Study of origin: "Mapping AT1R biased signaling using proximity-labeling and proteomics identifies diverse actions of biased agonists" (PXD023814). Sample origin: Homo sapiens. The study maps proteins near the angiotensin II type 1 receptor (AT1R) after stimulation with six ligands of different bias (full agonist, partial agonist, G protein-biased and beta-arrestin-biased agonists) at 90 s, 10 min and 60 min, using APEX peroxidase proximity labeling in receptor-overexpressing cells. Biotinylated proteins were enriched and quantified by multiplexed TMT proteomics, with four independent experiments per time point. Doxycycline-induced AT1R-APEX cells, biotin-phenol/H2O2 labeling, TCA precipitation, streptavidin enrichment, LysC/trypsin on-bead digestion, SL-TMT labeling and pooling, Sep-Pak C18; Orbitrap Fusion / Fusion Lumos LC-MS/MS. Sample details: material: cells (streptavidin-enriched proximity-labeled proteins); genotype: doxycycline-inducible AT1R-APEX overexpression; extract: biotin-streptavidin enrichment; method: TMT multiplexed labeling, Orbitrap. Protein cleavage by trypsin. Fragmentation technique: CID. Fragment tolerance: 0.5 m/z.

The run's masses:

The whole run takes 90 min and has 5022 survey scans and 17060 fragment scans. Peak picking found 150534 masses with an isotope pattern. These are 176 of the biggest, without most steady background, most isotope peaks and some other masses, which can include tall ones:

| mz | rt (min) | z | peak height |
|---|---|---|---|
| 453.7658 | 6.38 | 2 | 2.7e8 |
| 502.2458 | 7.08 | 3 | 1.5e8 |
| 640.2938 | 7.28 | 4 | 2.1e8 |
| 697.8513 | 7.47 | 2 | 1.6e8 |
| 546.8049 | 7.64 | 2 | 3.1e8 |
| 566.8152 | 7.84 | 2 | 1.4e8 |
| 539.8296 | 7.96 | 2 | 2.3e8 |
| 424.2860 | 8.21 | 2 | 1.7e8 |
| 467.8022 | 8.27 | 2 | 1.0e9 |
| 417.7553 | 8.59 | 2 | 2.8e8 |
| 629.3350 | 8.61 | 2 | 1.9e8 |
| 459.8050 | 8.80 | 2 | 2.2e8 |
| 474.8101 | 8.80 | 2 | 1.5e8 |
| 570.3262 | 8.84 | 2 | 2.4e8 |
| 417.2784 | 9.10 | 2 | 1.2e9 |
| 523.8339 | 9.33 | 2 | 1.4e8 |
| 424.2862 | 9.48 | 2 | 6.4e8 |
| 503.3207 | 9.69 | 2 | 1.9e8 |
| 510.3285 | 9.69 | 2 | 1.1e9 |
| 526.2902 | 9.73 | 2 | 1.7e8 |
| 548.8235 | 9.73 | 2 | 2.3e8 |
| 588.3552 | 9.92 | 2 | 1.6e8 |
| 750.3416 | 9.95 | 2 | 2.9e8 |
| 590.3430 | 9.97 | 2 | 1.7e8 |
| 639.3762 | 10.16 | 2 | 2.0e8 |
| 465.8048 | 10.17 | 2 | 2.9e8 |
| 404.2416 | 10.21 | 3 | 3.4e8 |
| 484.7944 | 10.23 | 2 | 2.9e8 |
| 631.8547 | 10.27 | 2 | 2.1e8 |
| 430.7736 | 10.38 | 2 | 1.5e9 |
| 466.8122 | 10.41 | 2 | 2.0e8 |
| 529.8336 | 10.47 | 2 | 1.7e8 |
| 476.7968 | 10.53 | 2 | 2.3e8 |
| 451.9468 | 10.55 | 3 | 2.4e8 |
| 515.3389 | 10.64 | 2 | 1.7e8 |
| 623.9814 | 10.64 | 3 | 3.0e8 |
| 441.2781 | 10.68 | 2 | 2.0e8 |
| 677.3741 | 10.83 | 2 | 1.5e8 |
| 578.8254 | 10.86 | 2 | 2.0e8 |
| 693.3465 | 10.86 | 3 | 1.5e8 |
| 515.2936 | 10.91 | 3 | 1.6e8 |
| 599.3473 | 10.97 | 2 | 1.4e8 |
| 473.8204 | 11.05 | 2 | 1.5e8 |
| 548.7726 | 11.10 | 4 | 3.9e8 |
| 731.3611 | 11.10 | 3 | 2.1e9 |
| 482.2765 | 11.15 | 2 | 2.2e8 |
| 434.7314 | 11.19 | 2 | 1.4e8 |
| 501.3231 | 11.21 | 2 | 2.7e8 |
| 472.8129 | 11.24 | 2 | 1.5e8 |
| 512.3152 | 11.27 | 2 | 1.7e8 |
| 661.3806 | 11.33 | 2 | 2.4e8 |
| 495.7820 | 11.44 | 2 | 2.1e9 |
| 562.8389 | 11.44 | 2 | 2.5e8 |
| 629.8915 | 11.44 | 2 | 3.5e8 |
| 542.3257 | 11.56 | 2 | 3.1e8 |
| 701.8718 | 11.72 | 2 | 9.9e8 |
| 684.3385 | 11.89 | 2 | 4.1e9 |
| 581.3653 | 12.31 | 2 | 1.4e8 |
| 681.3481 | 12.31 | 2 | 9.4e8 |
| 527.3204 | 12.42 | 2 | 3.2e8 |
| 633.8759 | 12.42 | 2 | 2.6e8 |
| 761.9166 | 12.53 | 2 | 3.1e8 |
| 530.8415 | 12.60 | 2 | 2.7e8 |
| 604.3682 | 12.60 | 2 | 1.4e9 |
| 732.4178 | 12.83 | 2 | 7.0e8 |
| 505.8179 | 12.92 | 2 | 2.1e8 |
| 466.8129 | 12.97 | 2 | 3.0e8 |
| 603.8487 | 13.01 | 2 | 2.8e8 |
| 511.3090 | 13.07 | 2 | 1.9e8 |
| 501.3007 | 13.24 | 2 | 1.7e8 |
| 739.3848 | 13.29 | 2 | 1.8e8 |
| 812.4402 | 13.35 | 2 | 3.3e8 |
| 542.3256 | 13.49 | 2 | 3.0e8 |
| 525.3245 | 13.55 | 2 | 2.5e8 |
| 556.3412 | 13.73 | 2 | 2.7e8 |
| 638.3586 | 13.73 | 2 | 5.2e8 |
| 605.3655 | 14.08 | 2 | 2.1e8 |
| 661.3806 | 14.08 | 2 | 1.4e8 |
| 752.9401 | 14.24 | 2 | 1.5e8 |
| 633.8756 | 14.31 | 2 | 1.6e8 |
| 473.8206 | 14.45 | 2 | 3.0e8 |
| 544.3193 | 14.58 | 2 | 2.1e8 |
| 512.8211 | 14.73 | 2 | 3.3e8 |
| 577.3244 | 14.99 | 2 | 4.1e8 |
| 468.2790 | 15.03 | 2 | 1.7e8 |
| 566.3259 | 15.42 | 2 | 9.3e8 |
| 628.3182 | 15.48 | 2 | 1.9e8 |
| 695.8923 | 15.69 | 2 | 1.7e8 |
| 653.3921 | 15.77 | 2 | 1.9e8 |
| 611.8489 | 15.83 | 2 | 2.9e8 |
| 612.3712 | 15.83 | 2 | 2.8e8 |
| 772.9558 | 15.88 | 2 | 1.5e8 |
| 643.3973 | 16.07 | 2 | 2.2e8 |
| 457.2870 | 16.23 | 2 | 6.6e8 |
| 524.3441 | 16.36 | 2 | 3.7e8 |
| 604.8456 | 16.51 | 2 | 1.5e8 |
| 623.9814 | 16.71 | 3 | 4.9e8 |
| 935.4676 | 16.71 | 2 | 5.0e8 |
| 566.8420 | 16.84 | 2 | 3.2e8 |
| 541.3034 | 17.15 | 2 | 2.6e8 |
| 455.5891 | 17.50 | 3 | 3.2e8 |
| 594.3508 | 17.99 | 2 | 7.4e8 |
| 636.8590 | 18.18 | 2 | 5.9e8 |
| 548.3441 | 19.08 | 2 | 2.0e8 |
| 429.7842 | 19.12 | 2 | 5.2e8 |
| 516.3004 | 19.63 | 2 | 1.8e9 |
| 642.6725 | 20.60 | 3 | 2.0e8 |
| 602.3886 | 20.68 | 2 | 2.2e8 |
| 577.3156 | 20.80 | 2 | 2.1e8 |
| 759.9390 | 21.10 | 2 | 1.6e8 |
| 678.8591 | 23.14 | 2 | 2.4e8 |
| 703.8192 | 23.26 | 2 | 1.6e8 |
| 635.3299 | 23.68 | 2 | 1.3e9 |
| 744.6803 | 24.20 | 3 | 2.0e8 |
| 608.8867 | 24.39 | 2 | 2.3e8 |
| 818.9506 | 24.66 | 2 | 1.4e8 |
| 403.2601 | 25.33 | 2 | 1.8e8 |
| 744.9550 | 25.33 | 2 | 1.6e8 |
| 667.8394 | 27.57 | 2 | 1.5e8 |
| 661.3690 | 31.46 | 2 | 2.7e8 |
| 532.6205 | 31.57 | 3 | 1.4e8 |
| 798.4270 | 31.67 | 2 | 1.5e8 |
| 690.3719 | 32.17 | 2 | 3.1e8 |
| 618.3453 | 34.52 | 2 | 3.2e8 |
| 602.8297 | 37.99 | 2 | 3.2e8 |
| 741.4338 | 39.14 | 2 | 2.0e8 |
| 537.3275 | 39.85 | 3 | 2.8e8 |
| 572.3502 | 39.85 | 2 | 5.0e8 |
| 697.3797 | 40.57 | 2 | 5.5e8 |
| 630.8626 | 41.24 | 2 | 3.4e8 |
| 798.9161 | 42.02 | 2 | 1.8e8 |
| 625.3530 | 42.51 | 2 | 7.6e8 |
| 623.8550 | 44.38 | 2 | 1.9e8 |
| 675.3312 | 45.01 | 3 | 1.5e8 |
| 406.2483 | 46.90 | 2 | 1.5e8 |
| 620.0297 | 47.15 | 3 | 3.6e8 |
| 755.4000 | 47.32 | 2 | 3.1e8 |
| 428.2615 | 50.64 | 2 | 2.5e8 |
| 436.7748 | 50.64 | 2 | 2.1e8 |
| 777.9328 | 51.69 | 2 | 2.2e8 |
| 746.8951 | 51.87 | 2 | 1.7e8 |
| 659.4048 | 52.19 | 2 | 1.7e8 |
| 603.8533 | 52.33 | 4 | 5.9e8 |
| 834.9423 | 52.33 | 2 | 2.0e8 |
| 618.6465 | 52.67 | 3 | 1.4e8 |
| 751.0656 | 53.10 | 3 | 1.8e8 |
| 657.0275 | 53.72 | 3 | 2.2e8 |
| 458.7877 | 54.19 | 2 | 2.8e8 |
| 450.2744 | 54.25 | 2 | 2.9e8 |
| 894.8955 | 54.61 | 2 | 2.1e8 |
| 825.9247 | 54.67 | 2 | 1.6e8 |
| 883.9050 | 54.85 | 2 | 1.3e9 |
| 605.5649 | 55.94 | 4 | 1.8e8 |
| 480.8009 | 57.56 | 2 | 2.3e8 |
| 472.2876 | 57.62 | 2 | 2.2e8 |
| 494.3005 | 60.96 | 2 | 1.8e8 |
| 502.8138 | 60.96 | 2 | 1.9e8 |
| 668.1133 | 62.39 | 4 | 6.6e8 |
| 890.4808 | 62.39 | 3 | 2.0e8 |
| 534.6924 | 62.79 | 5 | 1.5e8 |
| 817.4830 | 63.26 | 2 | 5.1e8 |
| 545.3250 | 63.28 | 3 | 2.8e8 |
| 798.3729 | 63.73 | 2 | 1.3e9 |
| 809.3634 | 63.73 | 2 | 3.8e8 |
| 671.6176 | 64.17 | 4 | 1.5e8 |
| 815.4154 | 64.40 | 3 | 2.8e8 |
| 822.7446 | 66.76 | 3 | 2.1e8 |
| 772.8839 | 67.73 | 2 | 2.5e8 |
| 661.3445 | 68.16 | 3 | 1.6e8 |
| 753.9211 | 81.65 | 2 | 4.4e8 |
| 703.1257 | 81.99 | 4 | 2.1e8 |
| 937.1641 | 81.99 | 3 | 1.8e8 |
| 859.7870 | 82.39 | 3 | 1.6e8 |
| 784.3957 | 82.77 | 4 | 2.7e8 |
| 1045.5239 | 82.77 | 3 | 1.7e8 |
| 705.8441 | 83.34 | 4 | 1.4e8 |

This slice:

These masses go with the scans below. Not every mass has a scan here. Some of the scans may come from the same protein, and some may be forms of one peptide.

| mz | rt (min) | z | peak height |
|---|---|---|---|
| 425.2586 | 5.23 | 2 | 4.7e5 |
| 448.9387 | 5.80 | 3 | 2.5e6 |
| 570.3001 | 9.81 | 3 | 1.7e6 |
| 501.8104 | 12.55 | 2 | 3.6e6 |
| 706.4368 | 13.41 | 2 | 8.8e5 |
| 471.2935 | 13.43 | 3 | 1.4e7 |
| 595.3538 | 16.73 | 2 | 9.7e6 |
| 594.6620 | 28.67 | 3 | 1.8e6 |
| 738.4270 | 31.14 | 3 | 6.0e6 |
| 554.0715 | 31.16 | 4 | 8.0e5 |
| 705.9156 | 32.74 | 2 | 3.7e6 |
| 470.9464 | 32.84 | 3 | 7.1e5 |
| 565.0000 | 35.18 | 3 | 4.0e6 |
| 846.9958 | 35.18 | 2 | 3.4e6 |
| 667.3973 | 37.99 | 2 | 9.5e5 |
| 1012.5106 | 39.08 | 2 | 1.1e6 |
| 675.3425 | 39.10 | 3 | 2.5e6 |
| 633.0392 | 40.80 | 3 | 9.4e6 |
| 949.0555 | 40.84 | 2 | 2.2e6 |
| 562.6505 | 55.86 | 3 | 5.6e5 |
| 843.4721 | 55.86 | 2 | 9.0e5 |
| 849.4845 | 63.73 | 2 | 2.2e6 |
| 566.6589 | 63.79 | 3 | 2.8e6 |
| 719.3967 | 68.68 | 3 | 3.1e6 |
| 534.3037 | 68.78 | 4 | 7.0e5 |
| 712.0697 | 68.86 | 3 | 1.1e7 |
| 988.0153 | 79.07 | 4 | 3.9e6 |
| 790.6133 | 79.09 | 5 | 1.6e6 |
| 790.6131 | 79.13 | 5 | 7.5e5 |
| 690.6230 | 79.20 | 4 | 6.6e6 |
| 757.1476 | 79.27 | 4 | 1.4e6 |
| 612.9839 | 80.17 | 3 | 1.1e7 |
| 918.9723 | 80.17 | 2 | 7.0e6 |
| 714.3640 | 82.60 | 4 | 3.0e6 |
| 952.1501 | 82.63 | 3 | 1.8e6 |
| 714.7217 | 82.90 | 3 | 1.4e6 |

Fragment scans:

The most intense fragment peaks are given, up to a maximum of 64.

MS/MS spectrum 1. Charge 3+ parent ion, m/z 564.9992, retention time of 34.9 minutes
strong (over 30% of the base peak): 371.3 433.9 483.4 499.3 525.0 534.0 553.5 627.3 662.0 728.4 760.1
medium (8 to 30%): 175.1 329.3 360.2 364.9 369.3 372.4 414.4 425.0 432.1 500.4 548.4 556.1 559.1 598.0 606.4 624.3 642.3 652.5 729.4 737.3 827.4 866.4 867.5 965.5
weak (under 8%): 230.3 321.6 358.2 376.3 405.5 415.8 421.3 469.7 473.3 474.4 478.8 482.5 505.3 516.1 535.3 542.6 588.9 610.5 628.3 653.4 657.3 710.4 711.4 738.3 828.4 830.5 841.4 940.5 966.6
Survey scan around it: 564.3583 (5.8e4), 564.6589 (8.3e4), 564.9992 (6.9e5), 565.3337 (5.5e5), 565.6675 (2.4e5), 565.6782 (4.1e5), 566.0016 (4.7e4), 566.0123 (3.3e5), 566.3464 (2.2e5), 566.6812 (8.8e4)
Sequences that fit:
- [TMT6plex]-VPPTLEVTQQPVR (0.99)
Source protein: Tyrosine-protein phosphatase non-receptor type substrate 1 (SIRPA, P78324) (or a close relative)
Fragment matches: 175.1 y1; 371.3 y3; 499.3 y4; 627.3 y5; 728.4 y6; 364.9 y6++; 827.4 y7; 414.4 y7++; 478.8 y8++; 535.3 y9++; 329.3 b1; 624.3 b4; 737.3 b5; 369.3 b5++; 866.4 b6; 433.9 b6++; 965.5 b7; 483.4 b7++; 534.0 b8++; 598.0 b9++; 662.0 b10++; 760.1 b12++; 711.4 y6-NH3; 469.7 y8-H2O++; 505.3 b3-H2O; 425.0 b6-H2O++; 525.0 b8-H2O++; 588.9 b9-H2O++; 559.1 prec-H2O+++; 372.4 y3 M+1; 500.4 y4 M+1; 628.3 y5 M+1; 729.4 y6 M+1; 738.3 b5 M+1; 828.4 y7 M+1; 867.5 b6 M+1; 966.6 b7 M+1

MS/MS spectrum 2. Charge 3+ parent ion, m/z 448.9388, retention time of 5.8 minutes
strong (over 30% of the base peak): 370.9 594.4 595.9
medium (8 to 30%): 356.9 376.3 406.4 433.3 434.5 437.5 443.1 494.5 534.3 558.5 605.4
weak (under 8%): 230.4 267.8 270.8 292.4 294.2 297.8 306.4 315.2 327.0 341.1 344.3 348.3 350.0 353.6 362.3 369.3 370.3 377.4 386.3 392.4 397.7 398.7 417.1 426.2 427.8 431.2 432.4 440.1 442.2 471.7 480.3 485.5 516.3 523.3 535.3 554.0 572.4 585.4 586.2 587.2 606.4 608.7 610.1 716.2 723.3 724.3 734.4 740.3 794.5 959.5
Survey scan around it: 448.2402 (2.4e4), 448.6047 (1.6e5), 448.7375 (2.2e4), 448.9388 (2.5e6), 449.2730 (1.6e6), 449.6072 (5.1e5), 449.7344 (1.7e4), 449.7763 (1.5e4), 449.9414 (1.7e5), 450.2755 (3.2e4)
Sequences that fit:
- [TMT6plex]-RPGAEATGK[TMT6plex] (0.99)
Source protein: Ephrin type-B receptor 4 (EPHB4, P54760)
Fragment matches: 376.3 y1; 433.3 y2; 534.3 y3; 267.8 y3++; 605.4 y4; 386.3 b1; 306.4 b4++; 740.3 b5; 370.9 b5++; 406.4 b6++; 485.5 b8++; 523.3 b3-NH3; 443.1 prec-H2O+++; 377.4 y1 M+1; 535.3 y3 M+1; 606.4 y4 M+1

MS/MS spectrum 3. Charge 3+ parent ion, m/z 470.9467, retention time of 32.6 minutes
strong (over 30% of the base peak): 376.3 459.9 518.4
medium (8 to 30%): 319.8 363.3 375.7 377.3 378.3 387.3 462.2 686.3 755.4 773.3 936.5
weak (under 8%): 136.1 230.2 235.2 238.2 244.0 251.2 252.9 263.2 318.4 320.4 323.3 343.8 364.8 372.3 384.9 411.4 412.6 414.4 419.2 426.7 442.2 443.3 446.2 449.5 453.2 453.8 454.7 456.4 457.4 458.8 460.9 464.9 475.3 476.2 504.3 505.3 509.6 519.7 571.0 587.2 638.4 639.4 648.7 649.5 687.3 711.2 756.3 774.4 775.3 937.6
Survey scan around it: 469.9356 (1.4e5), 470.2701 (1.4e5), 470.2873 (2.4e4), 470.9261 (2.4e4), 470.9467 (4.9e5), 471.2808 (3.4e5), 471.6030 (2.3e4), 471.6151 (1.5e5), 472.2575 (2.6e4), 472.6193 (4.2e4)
Sequences that fit:
- [TMT6plex]-EIDVSYVK[TMT6plex] (0.98)
Source protein: Ephrin type-B receptor 4 (EPHB4, P54760)
Fragment matches: 376.3 y1; 475.3 y2; 238.2 y2++; 638.4 y3; 319.8 y3++; 363.3 y4++; 686.3 b4; 343.8 b4++; 773.3 b5; 387.3 b5++; 936.5 b6; 518.4 b7++; 755.4 b5-H2O; 459.9 b6-H2O++; 136.1 Imm-Y; 377.3 y1 M+1; 639.4 y3 M+1; 687.3 b4 M+1; 756.3 b5-H2O M+1; 774.4 b5 M+1; 937.6 b6 M+1

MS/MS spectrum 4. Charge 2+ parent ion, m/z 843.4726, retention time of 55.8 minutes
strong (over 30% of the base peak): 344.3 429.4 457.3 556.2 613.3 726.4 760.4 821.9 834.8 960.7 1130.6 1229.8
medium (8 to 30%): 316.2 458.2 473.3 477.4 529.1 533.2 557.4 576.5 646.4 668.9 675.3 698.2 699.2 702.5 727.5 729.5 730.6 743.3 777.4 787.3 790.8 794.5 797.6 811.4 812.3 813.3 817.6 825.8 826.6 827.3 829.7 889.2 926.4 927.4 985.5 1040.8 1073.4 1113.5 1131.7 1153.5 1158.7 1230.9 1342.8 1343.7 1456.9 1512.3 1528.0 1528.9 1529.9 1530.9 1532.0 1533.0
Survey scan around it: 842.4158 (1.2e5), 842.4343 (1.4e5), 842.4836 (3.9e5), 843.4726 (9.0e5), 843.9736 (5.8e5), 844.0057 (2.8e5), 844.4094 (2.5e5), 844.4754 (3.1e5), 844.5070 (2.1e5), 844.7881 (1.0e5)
Sequences that fit:
- [TMT6plex]-NLVGLAENITQER (0.99)
Source protein: Centrosomal protein of 89 kDa (CEP89, Q96ST8)
Fragment matches: 533.2 y4; 646.4 y5; 760.4 y6; 889.2 y7; 960.7 y8; 1073.4 y9; 1130.6 y10; 1229.8 y11; 1342.8 y12; 344.3 b1; 457.3 b2; 556.2 b3; 613.3 b4; 726.4 b5; 797.6 b6; 1153.5 b9; 743.3 y6-NH3; 316.2 a1; 429.4 a2; 834.8 prec-H2O++; 458.2 b2 M+1; 557.4 b3 M+1; 727.5 b5 M+1; 1131.7 y10 M+1; 1230.9 y11 M+1; 1343.7 y12 M+1

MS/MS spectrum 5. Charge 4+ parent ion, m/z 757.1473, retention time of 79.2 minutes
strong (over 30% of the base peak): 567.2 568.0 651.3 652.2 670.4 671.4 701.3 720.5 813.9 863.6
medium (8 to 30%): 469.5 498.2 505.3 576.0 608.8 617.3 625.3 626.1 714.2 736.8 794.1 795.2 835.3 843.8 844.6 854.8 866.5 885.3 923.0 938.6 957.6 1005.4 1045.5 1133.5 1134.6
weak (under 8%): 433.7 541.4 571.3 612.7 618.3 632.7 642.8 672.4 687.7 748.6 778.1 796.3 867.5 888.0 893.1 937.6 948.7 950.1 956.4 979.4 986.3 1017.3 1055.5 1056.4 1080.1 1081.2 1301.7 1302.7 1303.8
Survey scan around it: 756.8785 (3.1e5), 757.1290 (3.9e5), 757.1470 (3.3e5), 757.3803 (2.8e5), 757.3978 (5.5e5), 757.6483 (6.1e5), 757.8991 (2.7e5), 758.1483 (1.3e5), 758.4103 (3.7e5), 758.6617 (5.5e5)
Sequences that fit:
- [TMT6plex]-ELVVPVAGSC[Carbamidomethyl]VVDAVPAPGPSPSLYC[Carbamidomethyl]R (0.99)
Source protein: Ephrin type-B receptor 4 (EPHB4, P54760)
Fragment matches: 498.2 y3; 795.2 y6; 979.4 y8; 1133.5 y10; 567.2 y10++; 1301.7 y12; 651.3 y12++; 701.3 y13++; 736.8 y14++; 794.1 y15++; 843.8 y16++; 893.1 y17++; 1045.5 y20++; 571.3 b3; 670.4 b4; 866.5 b6; 937.6 b7; 469.5 b7++; 720.5 b12++; 813.9 b14++; 671.4 b4 M+1; 796.3 y6 M+1; 867.5 b6 M+1

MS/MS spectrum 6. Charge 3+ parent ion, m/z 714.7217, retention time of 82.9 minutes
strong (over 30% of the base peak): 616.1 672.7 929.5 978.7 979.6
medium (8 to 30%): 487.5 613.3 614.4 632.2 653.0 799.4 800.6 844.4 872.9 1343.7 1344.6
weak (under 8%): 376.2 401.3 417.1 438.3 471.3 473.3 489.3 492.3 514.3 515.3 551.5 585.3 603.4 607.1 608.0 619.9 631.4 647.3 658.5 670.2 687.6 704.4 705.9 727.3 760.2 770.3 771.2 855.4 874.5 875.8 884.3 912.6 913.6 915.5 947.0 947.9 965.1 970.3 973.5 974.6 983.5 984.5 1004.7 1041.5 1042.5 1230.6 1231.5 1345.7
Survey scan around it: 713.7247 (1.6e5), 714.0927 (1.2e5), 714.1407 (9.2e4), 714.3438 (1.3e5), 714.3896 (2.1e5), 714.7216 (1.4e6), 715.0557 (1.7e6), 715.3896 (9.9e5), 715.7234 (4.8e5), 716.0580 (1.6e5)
Sequences that fit:
- [TMT6plex]-LQC[Carbamidomethyl]ENVQEIPVFGIVPA (0.90)
Source protein: Disintegrin and metalloproteinase domain-containing protein 9 (ADAM9, Q13443)
Fragment matches: 799.4 y8; 912.6 y9; 631.4 b3; 874.5 b5; 973.5 b6; 487.5 b6++; 1230.6 b8; 616.1 b8++; 1343.7 b9; 672.7 b9++; 844.4 b12++; 872.9 b13++; 978.7 b15++; 613.3 b3-H2O; 974.6 b6 M+1; 1231.5 b8 M+1

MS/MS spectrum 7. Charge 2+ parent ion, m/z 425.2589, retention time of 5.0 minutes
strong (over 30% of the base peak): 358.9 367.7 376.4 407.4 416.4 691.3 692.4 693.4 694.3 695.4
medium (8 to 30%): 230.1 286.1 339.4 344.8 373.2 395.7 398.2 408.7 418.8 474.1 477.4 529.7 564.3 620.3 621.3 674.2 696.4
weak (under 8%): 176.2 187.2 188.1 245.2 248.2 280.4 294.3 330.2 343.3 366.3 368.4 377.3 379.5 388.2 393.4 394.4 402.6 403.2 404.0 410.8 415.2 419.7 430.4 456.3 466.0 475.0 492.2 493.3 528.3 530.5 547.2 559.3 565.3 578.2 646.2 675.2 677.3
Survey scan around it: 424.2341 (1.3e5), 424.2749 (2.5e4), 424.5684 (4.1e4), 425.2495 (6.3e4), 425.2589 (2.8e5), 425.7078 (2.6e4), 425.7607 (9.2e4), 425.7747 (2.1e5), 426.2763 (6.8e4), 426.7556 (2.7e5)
Sequences that fit: none found

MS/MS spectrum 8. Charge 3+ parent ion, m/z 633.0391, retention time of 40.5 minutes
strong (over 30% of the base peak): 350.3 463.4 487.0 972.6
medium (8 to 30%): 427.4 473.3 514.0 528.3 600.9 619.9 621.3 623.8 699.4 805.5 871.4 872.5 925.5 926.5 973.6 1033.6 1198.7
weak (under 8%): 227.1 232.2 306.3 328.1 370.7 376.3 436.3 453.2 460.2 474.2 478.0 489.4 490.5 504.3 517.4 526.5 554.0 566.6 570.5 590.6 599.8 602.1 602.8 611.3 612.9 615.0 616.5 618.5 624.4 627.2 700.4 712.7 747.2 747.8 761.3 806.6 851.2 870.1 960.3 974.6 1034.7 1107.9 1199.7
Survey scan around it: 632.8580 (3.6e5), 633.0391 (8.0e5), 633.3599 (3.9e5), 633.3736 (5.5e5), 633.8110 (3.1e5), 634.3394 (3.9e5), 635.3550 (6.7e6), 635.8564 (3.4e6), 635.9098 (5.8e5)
Sequences that fit:
- [TMT6plex]-LVNTTITPEPEPK[TMT6plex] (0.99)
Source protein: Leucine zipper protein 1 (LUZP1, Q86V48)
Fragment matches: 376.3 y1; 473.3 y2; 699.4 y4; 350.3 y4++; 925.5 y6; 463.4 y6++; 514.0 y7++; 570.5 y8++; 621.3 y9++; 871.4 b6; 436.3 b6++; 972.6 b7; 487.0 b7++; 1198.7 b9; 599.8 b9++; 427.4 b6-H2O++; 528.3 a3; 474.2 y2 M+1; 700.4 y4 M+1; 872.5 b6 M+1; 926.5 y6 M+1; 973.6 b7 M+1; 1199.7 b9 M+1

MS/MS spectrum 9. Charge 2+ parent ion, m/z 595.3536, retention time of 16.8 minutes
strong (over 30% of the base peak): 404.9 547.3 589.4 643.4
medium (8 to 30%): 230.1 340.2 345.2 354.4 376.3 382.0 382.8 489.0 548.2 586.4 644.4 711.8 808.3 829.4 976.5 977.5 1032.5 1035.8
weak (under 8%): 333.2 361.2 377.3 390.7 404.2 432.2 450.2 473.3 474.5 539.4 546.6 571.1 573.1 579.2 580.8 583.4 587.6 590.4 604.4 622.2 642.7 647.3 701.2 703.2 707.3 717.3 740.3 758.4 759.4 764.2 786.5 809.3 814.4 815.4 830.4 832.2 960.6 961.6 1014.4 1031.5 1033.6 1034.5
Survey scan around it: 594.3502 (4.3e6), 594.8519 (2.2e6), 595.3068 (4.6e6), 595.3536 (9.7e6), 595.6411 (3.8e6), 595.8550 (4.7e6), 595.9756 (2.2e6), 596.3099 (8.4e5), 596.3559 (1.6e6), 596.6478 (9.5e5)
Sequences that fit:
- [TMT6plex]-MADGPLK[TMT6plex] (0.99)
Source protein: Leucine zipper protein 1 (LUZP1, Q86V48)
Fragment matches: 376.3 y1; 586.4 y3; 643.4 y4; 758.4 y5; 829.4 y6; 361.2 b1; 432.2 b2; 547.3 b3; 701.2 b5; 814.4 b6; 333.2 a1; 404.2 a2; 377.3 y1 M+1; 548.2 b3 M+1; 587.6 y3 M+1; 644.4 y4 M+1; 759.4 y5 M+1; 815.4 b6 M+1; 830.4 y6 M+1

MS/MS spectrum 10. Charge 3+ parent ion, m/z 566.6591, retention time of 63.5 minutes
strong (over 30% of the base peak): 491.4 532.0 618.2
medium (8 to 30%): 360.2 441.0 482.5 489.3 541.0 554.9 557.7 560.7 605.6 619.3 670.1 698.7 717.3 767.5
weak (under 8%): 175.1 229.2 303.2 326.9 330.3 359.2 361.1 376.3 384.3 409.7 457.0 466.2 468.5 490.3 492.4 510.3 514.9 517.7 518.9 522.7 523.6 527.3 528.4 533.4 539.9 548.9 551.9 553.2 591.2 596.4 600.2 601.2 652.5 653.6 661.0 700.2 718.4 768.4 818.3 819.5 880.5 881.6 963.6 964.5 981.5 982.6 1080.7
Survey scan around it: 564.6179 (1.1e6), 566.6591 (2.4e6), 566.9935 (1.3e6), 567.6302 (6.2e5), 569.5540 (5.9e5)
Sequences that fit:
- [TMT6plex]-PLLVDLTVEEGQR (0.99)
Source protein: Misshapen-like kinase 1 (MINK1, Q8N4C8) (or a close relative)
Fragment matches: 175.1 y1; 303.2 y2; 360.2 y3; 489.3 y4; 618.2 y5; 717.3 y6; 359.2 y6++; 818.3 y7; 409.7 y7++; 553.2 b3; 652.5 b4; 767.5 b5; 880.5 b6; 441.0 b6++; 981.5 b7; 491.4 b7++; 1080.7 b8; 541.0 b8++; 605.6 b9++; 670.1 b10++; 698.7 b11++; 600.2 y5-H2O; 601.2 y5-NH3; 963.6 b7-H2O; 482.5 b7-H2O++; 532.0 b8-H2O++; 661.0 b10-H2O++; 560.7 prec-H2O+++; 361.1 y3 M+1; 490.3 y4 M+1; 619.3 y5 M+1; 653.6 b4 M+1; 718.4 y6 M+1; 768.4 b5 M+1; 819.5 y7 M+1; 881.6 b6 M+1; 964.5 b7-H2O M+1

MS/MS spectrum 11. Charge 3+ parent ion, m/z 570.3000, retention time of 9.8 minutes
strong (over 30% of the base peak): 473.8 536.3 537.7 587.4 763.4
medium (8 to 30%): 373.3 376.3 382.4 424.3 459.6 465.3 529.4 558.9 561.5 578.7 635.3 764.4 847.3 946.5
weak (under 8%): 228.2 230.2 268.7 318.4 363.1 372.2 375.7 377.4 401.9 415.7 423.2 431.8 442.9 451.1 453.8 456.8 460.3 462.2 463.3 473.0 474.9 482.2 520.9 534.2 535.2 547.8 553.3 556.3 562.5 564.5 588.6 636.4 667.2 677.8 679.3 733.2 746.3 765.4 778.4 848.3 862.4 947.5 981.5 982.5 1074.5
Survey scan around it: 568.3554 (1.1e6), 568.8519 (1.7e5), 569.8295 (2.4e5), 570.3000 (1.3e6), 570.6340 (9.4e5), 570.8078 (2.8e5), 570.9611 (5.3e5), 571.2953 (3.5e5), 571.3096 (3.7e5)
Sequences that fit:
- [TMT6plex]-AASC[Carbamidomethyl]NNVQVC[Carbamidomethyl]K[TMT6plex] (0.99)
Source protein: Apoptosis-stimulating of p53 protein 2 (TP53BP2, Q13625)
Fragment matches: 376.3 y1; 536.3 y2; 268.7 y2++; 635.3 y3; 318.4 y3++; 763.4 y4; 382.4 y4++; 431.8 y5++; 372.2 b2; 847.3 b6; 424.3 b6++; 946.5 b7; 473.8 b7++; 1074.5 b8; 537.7 b8++; 587.4 b9++; 667.2 b10++; 746.3 y4-NH3; 578.7 b9-H2O++ or b9-NH3++; 377.4 y1 M+1; 636.4 y3 M+1; 764.4 y4 M+1; 848.3 b6 M+1; 947.5 b7 M+1

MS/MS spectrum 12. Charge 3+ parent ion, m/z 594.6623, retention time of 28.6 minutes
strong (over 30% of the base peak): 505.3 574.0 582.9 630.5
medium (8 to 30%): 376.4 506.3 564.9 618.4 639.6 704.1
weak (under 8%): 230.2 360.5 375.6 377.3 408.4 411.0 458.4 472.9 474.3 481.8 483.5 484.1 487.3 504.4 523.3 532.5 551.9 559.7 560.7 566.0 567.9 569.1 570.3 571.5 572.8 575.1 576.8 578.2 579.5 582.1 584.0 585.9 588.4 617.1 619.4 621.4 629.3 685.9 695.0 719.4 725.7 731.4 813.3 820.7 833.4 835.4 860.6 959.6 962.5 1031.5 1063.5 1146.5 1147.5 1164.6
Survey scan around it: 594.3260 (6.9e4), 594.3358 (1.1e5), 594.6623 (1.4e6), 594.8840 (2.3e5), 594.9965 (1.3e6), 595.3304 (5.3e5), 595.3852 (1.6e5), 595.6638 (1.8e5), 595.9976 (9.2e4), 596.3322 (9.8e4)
Sequences that fit:
- [TMT6plex]-IMGGSGTETTLEK[TMT6plex] (0.99)
Source protein: Leucine zipper protein 1 (LUZP1, Q86V48)
Fragment matches: 376.4 y1; 505.3 y2; 618.4 y3; 719.4 y4; 820.7 y5; 481.8 b8++; 532.5 b9++; 582.9 b10++; 639.6 b11++; 704.1 b12++; 487.3 y2-H2O; 570.3 b4-H2O; 472.9 b8-H2O++; 523.3 b9-H2O++; 1146.5 b10-H2O; 574.0 b10-H2O++; 630.5 b11-H2O++; 695.0 b12-H2O++; 377.3 y1 M+1; 506.3 y2 M+1; 619.4 y3 M+1; 1147.5 b10-H2O M+1

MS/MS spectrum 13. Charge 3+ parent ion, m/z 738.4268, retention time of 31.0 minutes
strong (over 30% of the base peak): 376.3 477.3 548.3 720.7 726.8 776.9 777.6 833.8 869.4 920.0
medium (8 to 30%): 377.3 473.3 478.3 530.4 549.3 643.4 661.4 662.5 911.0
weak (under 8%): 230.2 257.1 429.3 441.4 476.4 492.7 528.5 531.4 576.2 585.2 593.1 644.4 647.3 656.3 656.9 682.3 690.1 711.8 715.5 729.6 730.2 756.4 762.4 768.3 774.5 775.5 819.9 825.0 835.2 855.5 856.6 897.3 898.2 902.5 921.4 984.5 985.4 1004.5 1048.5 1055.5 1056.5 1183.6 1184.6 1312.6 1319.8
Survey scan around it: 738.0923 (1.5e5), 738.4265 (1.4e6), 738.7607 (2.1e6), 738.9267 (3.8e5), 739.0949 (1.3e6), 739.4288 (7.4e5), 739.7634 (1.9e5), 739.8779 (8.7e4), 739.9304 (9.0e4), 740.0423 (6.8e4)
Sequences that fit:
- [TMT6plex]-QQQQIEAQQQLLATK[TMT6plex] (0.99)
Source protein: Apoptosis-stimulating of p53 protein 2 (TP53BP2, Q13625)
Fragment matches: 376.3 y1; 477.3 y2; 548.3 y3; 661.4 y4; 774.5 y5; 902.5 y6; 855.5 b5; 984.5 b6; 1055.5 b7; 528.5 b7++; 1183.6 b8; 656.3 b9++; 720.7 b10++; 776.9 b11++; 833.8 b12++; 869.4 b13++; 920.0 b14++; 530.4 y3-H2O; 643.4 y4-H2O; 756.4 y5-H2O; 647.3 b9-H2O++; 911.0 b14-H2O++ or b14-NH3++; 377.3 y1 M+1; 478.3 y2 M+1; 549.3 y3 M+1; 662.5 y4 M+1; 775.5 y5 M+1; 856.6 b5 M+1

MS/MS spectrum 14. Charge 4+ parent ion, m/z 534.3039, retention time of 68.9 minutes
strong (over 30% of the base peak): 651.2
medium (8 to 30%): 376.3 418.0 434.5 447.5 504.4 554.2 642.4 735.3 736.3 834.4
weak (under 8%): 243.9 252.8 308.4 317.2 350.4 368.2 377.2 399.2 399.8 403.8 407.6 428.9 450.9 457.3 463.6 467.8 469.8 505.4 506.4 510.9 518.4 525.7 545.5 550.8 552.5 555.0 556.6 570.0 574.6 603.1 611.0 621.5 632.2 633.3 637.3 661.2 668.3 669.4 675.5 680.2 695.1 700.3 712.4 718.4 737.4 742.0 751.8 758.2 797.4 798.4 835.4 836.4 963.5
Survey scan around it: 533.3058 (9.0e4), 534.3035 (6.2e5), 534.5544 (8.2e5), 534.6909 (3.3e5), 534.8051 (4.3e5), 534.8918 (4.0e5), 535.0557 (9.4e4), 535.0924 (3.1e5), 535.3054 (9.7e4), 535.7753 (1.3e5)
Sequences that fit:
- [TMT6plex]-GVAYDVPNPVFLEQK[TMT6plex] (0.99)
Source protein: Lanosterol 14-alpha demethylase (CYP51A1, Q16850)
Fragment matches: 376.3 y1; 504.4 y2; 633.3 y3; 447.5 y5++; 545.5 y7++; 651.2 y9++; 457.3 b3; 735.3 b5; 834.4 b6; 418.0 b6++; 377.2 y1 M+1; 505.4 y2 M+1; 736.3 b5 M+1; 835.4 b6 M+1

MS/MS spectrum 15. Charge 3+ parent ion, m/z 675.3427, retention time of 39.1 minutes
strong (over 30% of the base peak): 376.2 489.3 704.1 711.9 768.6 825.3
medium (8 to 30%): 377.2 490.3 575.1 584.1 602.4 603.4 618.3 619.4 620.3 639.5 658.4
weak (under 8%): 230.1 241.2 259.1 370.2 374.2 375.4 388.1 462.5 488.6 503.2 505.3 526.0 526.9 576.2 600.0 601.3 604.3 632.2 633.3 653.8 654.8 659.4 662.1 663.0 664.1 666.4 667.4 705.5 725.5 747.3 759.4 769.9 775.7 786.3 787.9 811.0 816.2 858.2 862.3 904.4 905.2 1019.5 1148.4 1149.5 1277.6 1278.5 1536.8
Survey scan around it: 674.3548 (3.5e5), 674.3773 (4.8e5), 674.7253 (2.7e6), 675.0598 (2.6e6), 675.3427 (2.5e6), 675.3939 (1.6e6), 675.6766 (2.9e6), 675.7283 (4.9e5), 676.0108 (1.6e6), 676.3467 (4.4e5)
Sequences that fit:
- [TMT6plex]-VMDVTEDEEEEIK[TMT6plex] (0.99)
Source protein: Misshapen-like kinase 1 (MINK1, Q8N4C8) (or a close relative)
Fragment matches: 376.2 y1; 489.3 y2; 618.3 y3; 747.3 y4; 374.2 y4++; 503.2 y6++; 725.5 y10++; 904.4 b6; 1019.5 b7; 1148.4 b8; 1277.6 b9; 639.5 b9++; 704.1 b10++; 768.6 b11++; 825.3 b12++; 601.3 y3-NH3; 759.4 b11-H2O++; 575.1 b8++ or b3; 377.2 y1 M+1; 490.3 y2 M+1

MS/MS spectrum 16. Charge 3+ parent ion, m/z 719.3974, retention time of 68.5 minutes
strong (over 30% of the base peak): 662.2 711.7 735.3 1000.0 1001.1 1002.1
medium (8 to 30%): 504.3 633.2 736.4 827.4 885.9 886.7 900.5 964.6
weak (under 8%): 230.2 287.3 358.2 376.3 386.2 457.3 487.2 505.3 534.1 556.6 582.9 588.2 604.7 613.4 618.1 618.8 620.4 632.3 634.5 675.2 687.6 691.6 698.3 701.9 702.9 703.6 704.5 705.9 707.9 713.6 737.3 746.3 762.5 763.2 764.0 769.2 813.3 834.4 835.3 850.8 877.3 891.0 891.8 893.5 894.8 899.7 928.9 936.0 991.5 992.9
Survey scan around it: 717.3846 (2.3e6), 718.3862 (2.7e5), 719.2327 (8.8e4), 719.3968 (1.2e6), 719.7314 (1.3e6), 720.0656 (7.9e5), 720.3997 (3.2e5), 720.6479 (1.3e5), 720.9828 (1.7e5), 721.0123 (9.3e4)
Sequences that fit: unassigned

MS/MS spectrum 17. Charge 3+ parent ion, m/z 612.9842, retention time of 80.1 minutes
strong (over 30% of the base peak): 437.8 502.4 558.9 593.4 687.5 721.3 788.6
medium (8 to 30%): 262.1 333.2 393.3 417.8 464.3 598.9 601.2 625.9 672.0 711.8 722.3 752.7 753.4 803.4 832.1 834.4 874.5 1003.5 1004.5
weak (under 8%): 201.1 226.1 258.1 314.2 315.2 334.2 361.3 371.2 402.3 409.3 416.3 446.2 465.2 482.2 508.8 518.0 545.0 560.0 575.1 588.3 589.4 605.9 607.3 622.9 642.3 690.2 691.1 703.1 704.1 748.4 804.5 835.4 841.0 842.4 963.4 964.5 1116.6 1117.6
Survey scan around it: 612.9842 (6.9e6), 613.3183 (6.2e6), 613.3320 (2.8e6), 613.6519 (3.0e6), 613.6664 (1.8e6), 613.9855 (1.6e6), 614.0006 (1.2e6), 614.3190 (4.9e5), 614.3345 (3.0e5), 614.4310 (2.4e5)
Sequences that fit:
- [TMT6plex]-MDLTLAELQEMASR (0.99)
Source protein: Apoptosis-stimulating of p53 protein 2 (TP53BP2, Q13625)
Fragment matches: 262.1 y2; 333.2 y3; 464.3 y4; 593.4 y5; 721.3 y6; 834.4 y7; 417.8 y7++; 963.4 y8; 482.2 y8++; 690.2 b4; 803.4 b5; 874.5 b6; 437.8 b6++; 1003.5 b7; 502.4 b7++; 1116.6 b8; 558.9 b8++; 622.9 b9++; 687.5 b10++; 752.7 b11++; 788.6 b12++; 832.1 b13++; 446.2 y4-H2O; 465.2 y4 M+1; 691.1 b4 M+1; 722.3 y6 M+1; 804.5 b5 M+1; 835.4 y7 M+1; 964.5 y8 M+1; 1004.5 b7 M+1; 1117.6 b8 M+1

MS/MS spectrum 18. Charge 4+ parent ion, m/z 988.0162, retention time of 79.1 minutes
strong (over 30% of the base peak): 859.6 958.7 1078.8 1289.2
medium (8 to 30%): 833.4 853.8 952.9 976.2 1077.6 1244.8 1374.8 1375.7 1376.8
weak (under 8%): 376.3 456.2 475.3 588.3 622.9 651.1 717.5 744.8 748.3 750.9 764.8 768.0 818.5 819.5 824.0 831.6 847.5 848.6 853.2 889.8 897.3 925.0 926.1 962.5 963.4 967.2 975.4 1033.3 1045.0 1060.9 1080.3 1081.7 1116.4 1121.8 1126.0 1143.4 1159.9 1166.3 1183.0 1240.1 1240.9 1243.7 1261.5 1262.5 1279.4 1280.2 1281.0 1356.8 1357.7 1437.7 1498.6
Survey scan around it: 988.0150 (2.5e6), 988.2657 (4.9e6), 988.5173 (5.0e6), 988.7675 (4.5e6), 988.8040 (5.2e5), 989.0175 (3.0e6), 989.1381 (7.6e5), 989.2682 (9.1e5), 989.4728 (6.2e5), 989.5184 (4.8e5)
Sequences that fit:
- [TMT6plex]-IIYEVDDPSLPNDEGITALHNAVC[Carbamidomethyl]AGHTEIVK[TMT6plex] (0.99)
Source protein: Apoptosis-stimulating of p53 protein 2 (TP53BP2, Q13625)
Fragment matches: 376.3 y1; 475.3 y2; 717.5 y4; 818.5 y5; 1243.7 y9; 833.4 y13++; 975.4 y16++; 859.6 y22+++; 456.2 b2; 748.3 b4; 847.5 b5; 962.5 b6; 1077.6 b7; 1261.5 b9; 1374.8 b10; 1356.8 b10-H2O; 848.6 b5 M+1

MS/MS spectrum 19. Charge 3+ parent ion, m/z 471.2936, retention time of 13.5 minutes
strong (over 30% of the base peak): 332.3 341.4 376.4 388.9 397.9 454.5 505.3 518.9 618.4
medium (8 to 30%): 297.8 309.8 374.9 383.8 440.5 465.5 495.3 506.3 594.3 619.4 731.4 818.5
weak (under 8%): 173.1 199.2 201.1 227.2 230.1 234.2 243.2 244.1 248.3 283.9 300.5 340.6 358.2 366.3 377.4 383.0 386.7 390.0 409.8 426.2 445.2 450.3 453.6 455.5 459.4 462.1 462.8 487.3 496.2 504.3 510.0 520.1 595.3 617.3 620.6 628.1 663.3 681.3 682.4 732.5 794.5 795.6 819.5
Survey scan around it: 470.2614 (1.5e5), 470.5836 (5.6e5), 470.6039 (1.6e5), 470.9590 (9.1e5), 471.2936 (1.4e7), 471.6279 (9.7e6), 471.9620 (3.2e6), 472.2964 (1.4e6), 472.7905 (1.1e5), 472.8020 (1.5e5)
Sequences that fit:
- [TMT6plex]-QHVSIIEK[TMT6plex] (0.99)
Source protein: Lanosterol 14-alpha demethylase (CYP51A1, Q16850)
Fragment matches: 376.4 y1; 505.3 y2; 618.4 y3; 309.8 y3++; 731.4 y4; 366.3 y4++; 818.5 y5; 409.8 y5++; 459.4 y6++; 495.3 b2; 248.3 b2++; 594.3 b3; 297.8 b3++; 681.3 b4; 341.4 b4++; 794.5 b5; 397.9 b5++; 454.5 b6++; 518.9 b7++; 487.3 y2-H2O; 332.3 b4-H2O++; 388.9 b5-H2O++; 465.5 prec-H2O+++; 377.4 y1 M+1; 496.2 b2 M+1; 506.3 y2 M+1; 595.3 b3 M+1; 619.4 y3 M+1; 682.4 b4 M+1; 732.5 y4 M+1; 795.6 b5 M+1; 819.5 y5 M+1

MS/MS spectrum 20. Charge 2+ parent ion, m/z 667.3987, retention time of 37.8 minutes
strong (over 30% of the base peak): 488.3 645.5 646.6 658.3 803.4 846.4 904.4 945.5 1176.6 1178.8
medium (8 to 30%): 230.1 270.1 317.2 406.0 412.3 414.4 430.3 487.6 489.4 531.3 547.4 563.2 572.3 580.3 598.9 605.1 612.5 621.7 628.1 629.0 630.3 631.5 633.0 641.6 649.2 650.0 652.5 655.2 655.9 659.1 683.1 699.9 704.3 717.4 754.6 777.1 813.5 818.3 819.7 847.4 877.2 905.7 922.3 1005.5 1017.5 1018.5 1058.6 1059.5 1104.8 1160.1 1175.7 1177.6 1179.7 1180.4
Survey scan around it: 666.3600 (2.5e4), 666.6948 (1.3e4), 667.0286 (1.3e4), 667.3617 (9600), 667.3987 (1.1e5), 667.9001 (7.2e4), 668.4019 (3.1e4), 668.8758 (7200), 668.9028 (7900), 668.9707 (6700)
Sequences that fit:
- [TMT6plex]-SLTVSEVLTR (0.99)
Source protein: Leucine zipper protein 1 (LUZP1, Q86V48)
Fragment matches: 488.3 y4; 704.3 y6; 803.4 y7; 904.4 y8; 1017.5 y9; 317.2 b1; 430.3 b2; 531.3 b3; 630.3 b4; 717.4 b5; 846.4 b6; 945.5 b7; 1058.6 b8; 412.3 b2-H2O; 658.3 prec-H2O++; 489.4 y4 M+1; 847.4 b6 M+1; 1018.5 y9 M+1; 1059.5 b8 M+1

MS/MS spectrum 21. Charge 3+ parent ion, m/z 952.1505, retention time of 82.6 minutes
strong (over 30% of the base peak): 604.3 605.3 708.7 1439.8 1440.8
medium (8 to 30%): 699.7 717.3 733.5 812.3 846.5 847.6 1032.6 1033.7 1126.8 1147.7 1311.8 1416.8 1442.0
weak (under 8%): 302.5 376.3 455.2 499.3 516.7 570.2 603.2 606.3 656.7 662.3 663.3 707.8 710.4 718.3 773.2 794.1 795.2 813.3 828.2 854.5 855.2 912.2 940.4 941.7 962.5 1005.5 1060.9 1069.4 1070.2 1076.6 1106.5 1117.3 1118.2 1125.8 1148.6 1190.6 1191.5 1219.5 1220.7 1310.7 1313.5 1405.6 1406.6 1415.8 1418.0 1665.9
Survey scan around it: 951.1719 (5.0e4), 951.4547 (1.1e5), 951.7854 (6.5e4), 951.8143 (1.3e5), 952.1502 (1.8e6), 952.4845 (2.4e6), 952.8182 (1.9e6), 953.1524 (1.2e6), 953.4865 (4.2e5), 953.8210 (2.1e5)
Sequences that fit:
- [TMT6plex]-GVIYALWDYEPQNDDELPMK[TMT6plex] (0.99)
Source protein: Apoptosis-stimulating of p53 protein 2 (TP53BP2, Q13625)
Fragment matches: 376.3 y1; 604.3 y3; 717.3 y4; 1076.6 y7; 1190.6 y8; 1415.8 y10; 708.7 y10++; 773.2 y11++; 854.5 y12++; 912.2 y13++; 499.3 b3; 733.5 b5; 1032.6 b7; 1147.7 b8; 1310.7 b9; 1439.8 b10; 699.7 y10-H2O++ or y10-NH3++; 846.5 y5 or b6; 605.3 y3 M+1; 718.3 y4 M+1; 1148.6 b8 M+1

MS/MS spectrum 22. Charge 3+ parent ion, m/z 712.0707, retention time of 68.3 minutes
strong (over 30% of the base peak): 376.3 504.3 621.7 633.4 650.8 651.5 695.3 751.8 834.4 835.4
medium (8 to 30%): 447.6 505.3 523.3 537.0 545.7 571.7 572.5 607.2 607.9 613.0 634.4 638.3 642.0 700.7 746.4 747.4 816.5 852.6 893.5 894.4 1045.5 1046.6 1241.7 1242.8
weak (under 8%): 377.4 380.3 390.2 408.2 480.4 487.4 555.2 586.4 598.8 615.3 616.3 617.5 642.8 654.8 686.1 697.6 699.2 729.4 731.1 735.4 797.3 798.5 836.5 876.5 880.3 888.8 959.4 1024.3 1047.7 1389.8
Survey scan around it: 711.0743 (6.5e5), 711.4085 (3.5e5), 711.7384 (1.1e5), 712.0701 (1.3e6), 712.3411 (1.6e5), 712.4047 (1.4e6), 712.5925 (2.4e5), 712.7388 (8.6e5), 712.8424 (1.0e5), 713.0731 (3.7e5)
The same neutral mass as scan 14, in a different charge state. Recurring here: that scan's b5, b6, y1, y2, y3, y5++, y7++ and y9++.
Sequences that fit:
- [TMT6plex]-GVAYDVPNPVFLEQK[TMT6plex] (0.99)
Source protein: Lanosterol 14-alpha demethylase (CYP51A1, Q16850)
Fragment matches: 376.3 y1; 504.3 y2; 633.4 y3; 746.4 y4; 893.5 y5; 447.6 y5++; 545.7 y7++; 650.8 y9++; 700.7 y10++; 735.4 b5; 834.4 b6; 1045.5 b8; 523.3 b8++; 571.7 b9++; 1241.7 b10; 621.7 b10++; 695.3 b11++; 751.8 b12++; 487.4 y2-NH3; 615.3 y3-H2O; 616.3 y3-NH3; 729.4 y4-NH3; 876.5 y5-NH3; 642.0 y9-H2O++; 377.4 y1 M+1; 505.3 y2 M+1; 634.4 y3 M+1; 747.4 y4 M+1; 835.4 b6 M+1; 894.4 y5 M+1

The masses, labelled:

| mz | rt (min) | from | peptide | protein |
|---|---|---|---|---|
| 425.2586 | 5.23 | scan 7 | unassigned | - |
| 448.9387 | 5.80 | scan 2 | [TMT6plex]-RPGAEATGK[TMT6plex] | EPHB4 |
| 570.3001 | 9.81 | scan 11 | [TMT6plex]-AASC[Carbamidomethyl]NNVQVC[Carbamidomethyl]K[TMT6plex] | TP53BP2 |
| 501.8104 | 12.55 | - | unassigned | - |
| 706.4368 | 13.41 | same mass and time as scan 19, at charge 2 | [TMT6plex]-QHVSIIEK[TMT6plex] | CYP51A1 |
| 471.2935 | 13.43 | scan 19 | [TMT6plex]-QHVSIIEK[TMT6plex] | CYP51A1 |
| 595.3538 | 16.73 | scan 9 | [TMT6plex]-MADGPLK[TMT6plex] | LUZP1 |
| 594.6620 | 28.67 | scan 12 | [TMT6plex]-IMGGSGTETTLEK[TMT6plex] | LUZP1 |
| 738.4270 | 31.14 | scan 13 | [TMT6plex]-QQQQIEAQQQLLATK[TMT6plex] | TP53BP2 |
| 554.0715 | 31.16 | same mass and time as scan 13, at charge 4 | [TMT6plex]-QQQQIEAQQQLLATK[TMT6plex] | TP53BP2 |
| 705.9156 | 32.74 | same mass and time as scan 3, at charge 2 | [TMT6plex]-EIDVSYVK[TMT6plex] | EPHB4 |
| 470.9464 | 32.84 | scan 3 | [TMT6plex]-EIDVSYVK[TMT6plex] | EPHB4 |
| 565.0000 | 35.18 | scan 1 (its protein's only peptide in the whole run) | [TMT6plex]-VPPTLEVTQQPVR | SIRPA (or a close relative) (rests on one peptide) |
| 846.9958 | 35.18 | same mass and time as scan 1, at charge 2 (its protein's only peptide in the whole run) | [TMT6plex]-VPPTLEVTQQPVR | SIRPA (or a close relative) (rests on one peptide) |
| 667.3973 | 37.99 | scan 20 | [TMT6plex]-SLTVSEVLTR | LUZP1 |
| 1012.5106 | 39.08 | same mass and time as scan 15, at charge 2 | [TMT6plex]-VMDVTEDEEEEIK[TMT6plex] | MINK1 (or a close relative) |
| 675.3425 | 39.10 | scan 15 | [TMT6plex]-VMDVTEDEEEEIK[TMT6plex] | MINK1 (or a close relative) |
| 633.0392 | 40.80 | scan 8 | [TMT6plex]-LVNTTITPEPEPK[TMT6plex] | LUZP1 |
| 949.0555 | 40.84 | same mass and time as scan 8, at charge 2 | [TMT6plex]-LVNTTITPEPEPK[TMT6plex] | LUZP1 |
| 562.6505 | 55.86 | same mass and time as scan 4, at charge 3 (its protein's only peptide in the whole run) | [TMT6plex]-NLVGLAENITQER | CEP89 (rests on one peptide) |
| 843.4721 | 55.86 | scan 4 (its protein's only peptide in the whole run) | [TMT6plex]-NLVGLAENITQER | CEP89 (rests on one peptide) |
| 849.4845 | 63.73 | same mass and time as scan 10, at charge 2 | [TMT6plex]-PLLVDLTVEEGQR | MINK1 (or a close relative) |
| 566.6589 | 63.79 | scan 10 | [TMT6plex]-PLLVDLTVEEGQR | MINK1 (or a close relative) |
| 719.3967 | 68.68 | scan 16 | unassigned | - |
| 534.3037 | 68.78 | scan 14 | [TMT6plex]-GVAYDVPNPVFLEQK[TMT6plex] | CYP51A1 |
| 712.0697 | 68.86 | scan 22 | [TMT6plex]-GVAYDVPNPVFLEQK[TMT6plex] | CYP51A1 |
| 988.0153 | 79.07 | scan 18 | [TMT6plex]-IIYEVDDPSLPNDEGITALHNAVC[Carbamidomethyl]AGHTEIVK[TMT6plex] | TP53BP2 |
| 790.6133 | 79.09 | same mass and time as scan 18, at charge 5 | [TMT6plex]-IIYEVDDPSLPNDEGITALHNAVC[Carbamidomethyl]AGHTEIVK[TMT6plex] | TP53BP2 |
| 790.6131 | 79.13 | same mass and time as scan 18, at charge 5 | [TMT6plex]-IIYEVDDPSLPNDEGITALHNAVC[Carbamidomethyl]AGHTEIVK[TMT6plex] | TP53BP2 |
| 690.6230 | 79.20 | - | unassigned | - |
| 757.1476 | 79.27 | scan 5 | [TMT6plex]-ELVVPVAGSC[Carbamidomethyl]VVDAVPAPGPSPSLYC[Carbamidomethyl]R | EPHB4 |
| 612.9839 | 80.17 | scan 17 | [TMT6plex]-MDLTLAELQEMASR | TP53BP2 |
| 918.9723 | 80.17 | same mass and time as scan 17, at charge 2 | [TMT6plex]-MDLTLAELQEMASR | TP53BP2 |
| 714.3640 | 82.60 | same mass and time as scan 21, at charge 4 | [TMT6plex]-GVIYALWDYEPQNDDELPMK[TMT6plex] | TP53BP2 |
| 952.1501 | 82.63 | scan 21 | [TMT6plex]-GVIYALWDYEPQNDDELPMK[TMT6plex] | TP53BP2 |
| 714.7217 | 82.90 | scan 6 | [TMT6plex]-LQC[Carbamidomethyl]ENVQEIPVFGIVPA | ADAM9 |

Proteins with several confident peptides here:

- Scans 2, 3 and 5: 3 peptides of Ephrin type-B receptor 4 (EPHB4, P54760). These scans cover residues 150-158, 214-240 and 609-616 of its 987 residues.
- Scans 8, 9, 12 and 20: 4 peptides of Leucine zipper protein 1 (LUZP1, Q86V48). These scans cover residues 673-685, 768-780, 861-867 and 996-1005 of its 1076 residues.
- Scans 10 and 15: 2 peptides of Misshapen-like kinase 1 (MINK1, Q8N4C8). These scans cover residues 55-67 and 1164-1176 of its 1332 residues. Each could also come from a close relative.
- Scans 11, 13, 17, 18 and 21: 5 peptides of Apoptosis-stimulating of p53 protein 2 (TP53BP2, Q13625). These scans cover residues 124-152, 945-976, 999-1009 and 1060-1079 of its 1128 residues.
- Scans 14, 19 and 22: 2 peptides of Lanosterol 14-alpha demethylase (CYP51A1, Q16850). These scans cover residues 148-162 and 176-183 of its 509 residues.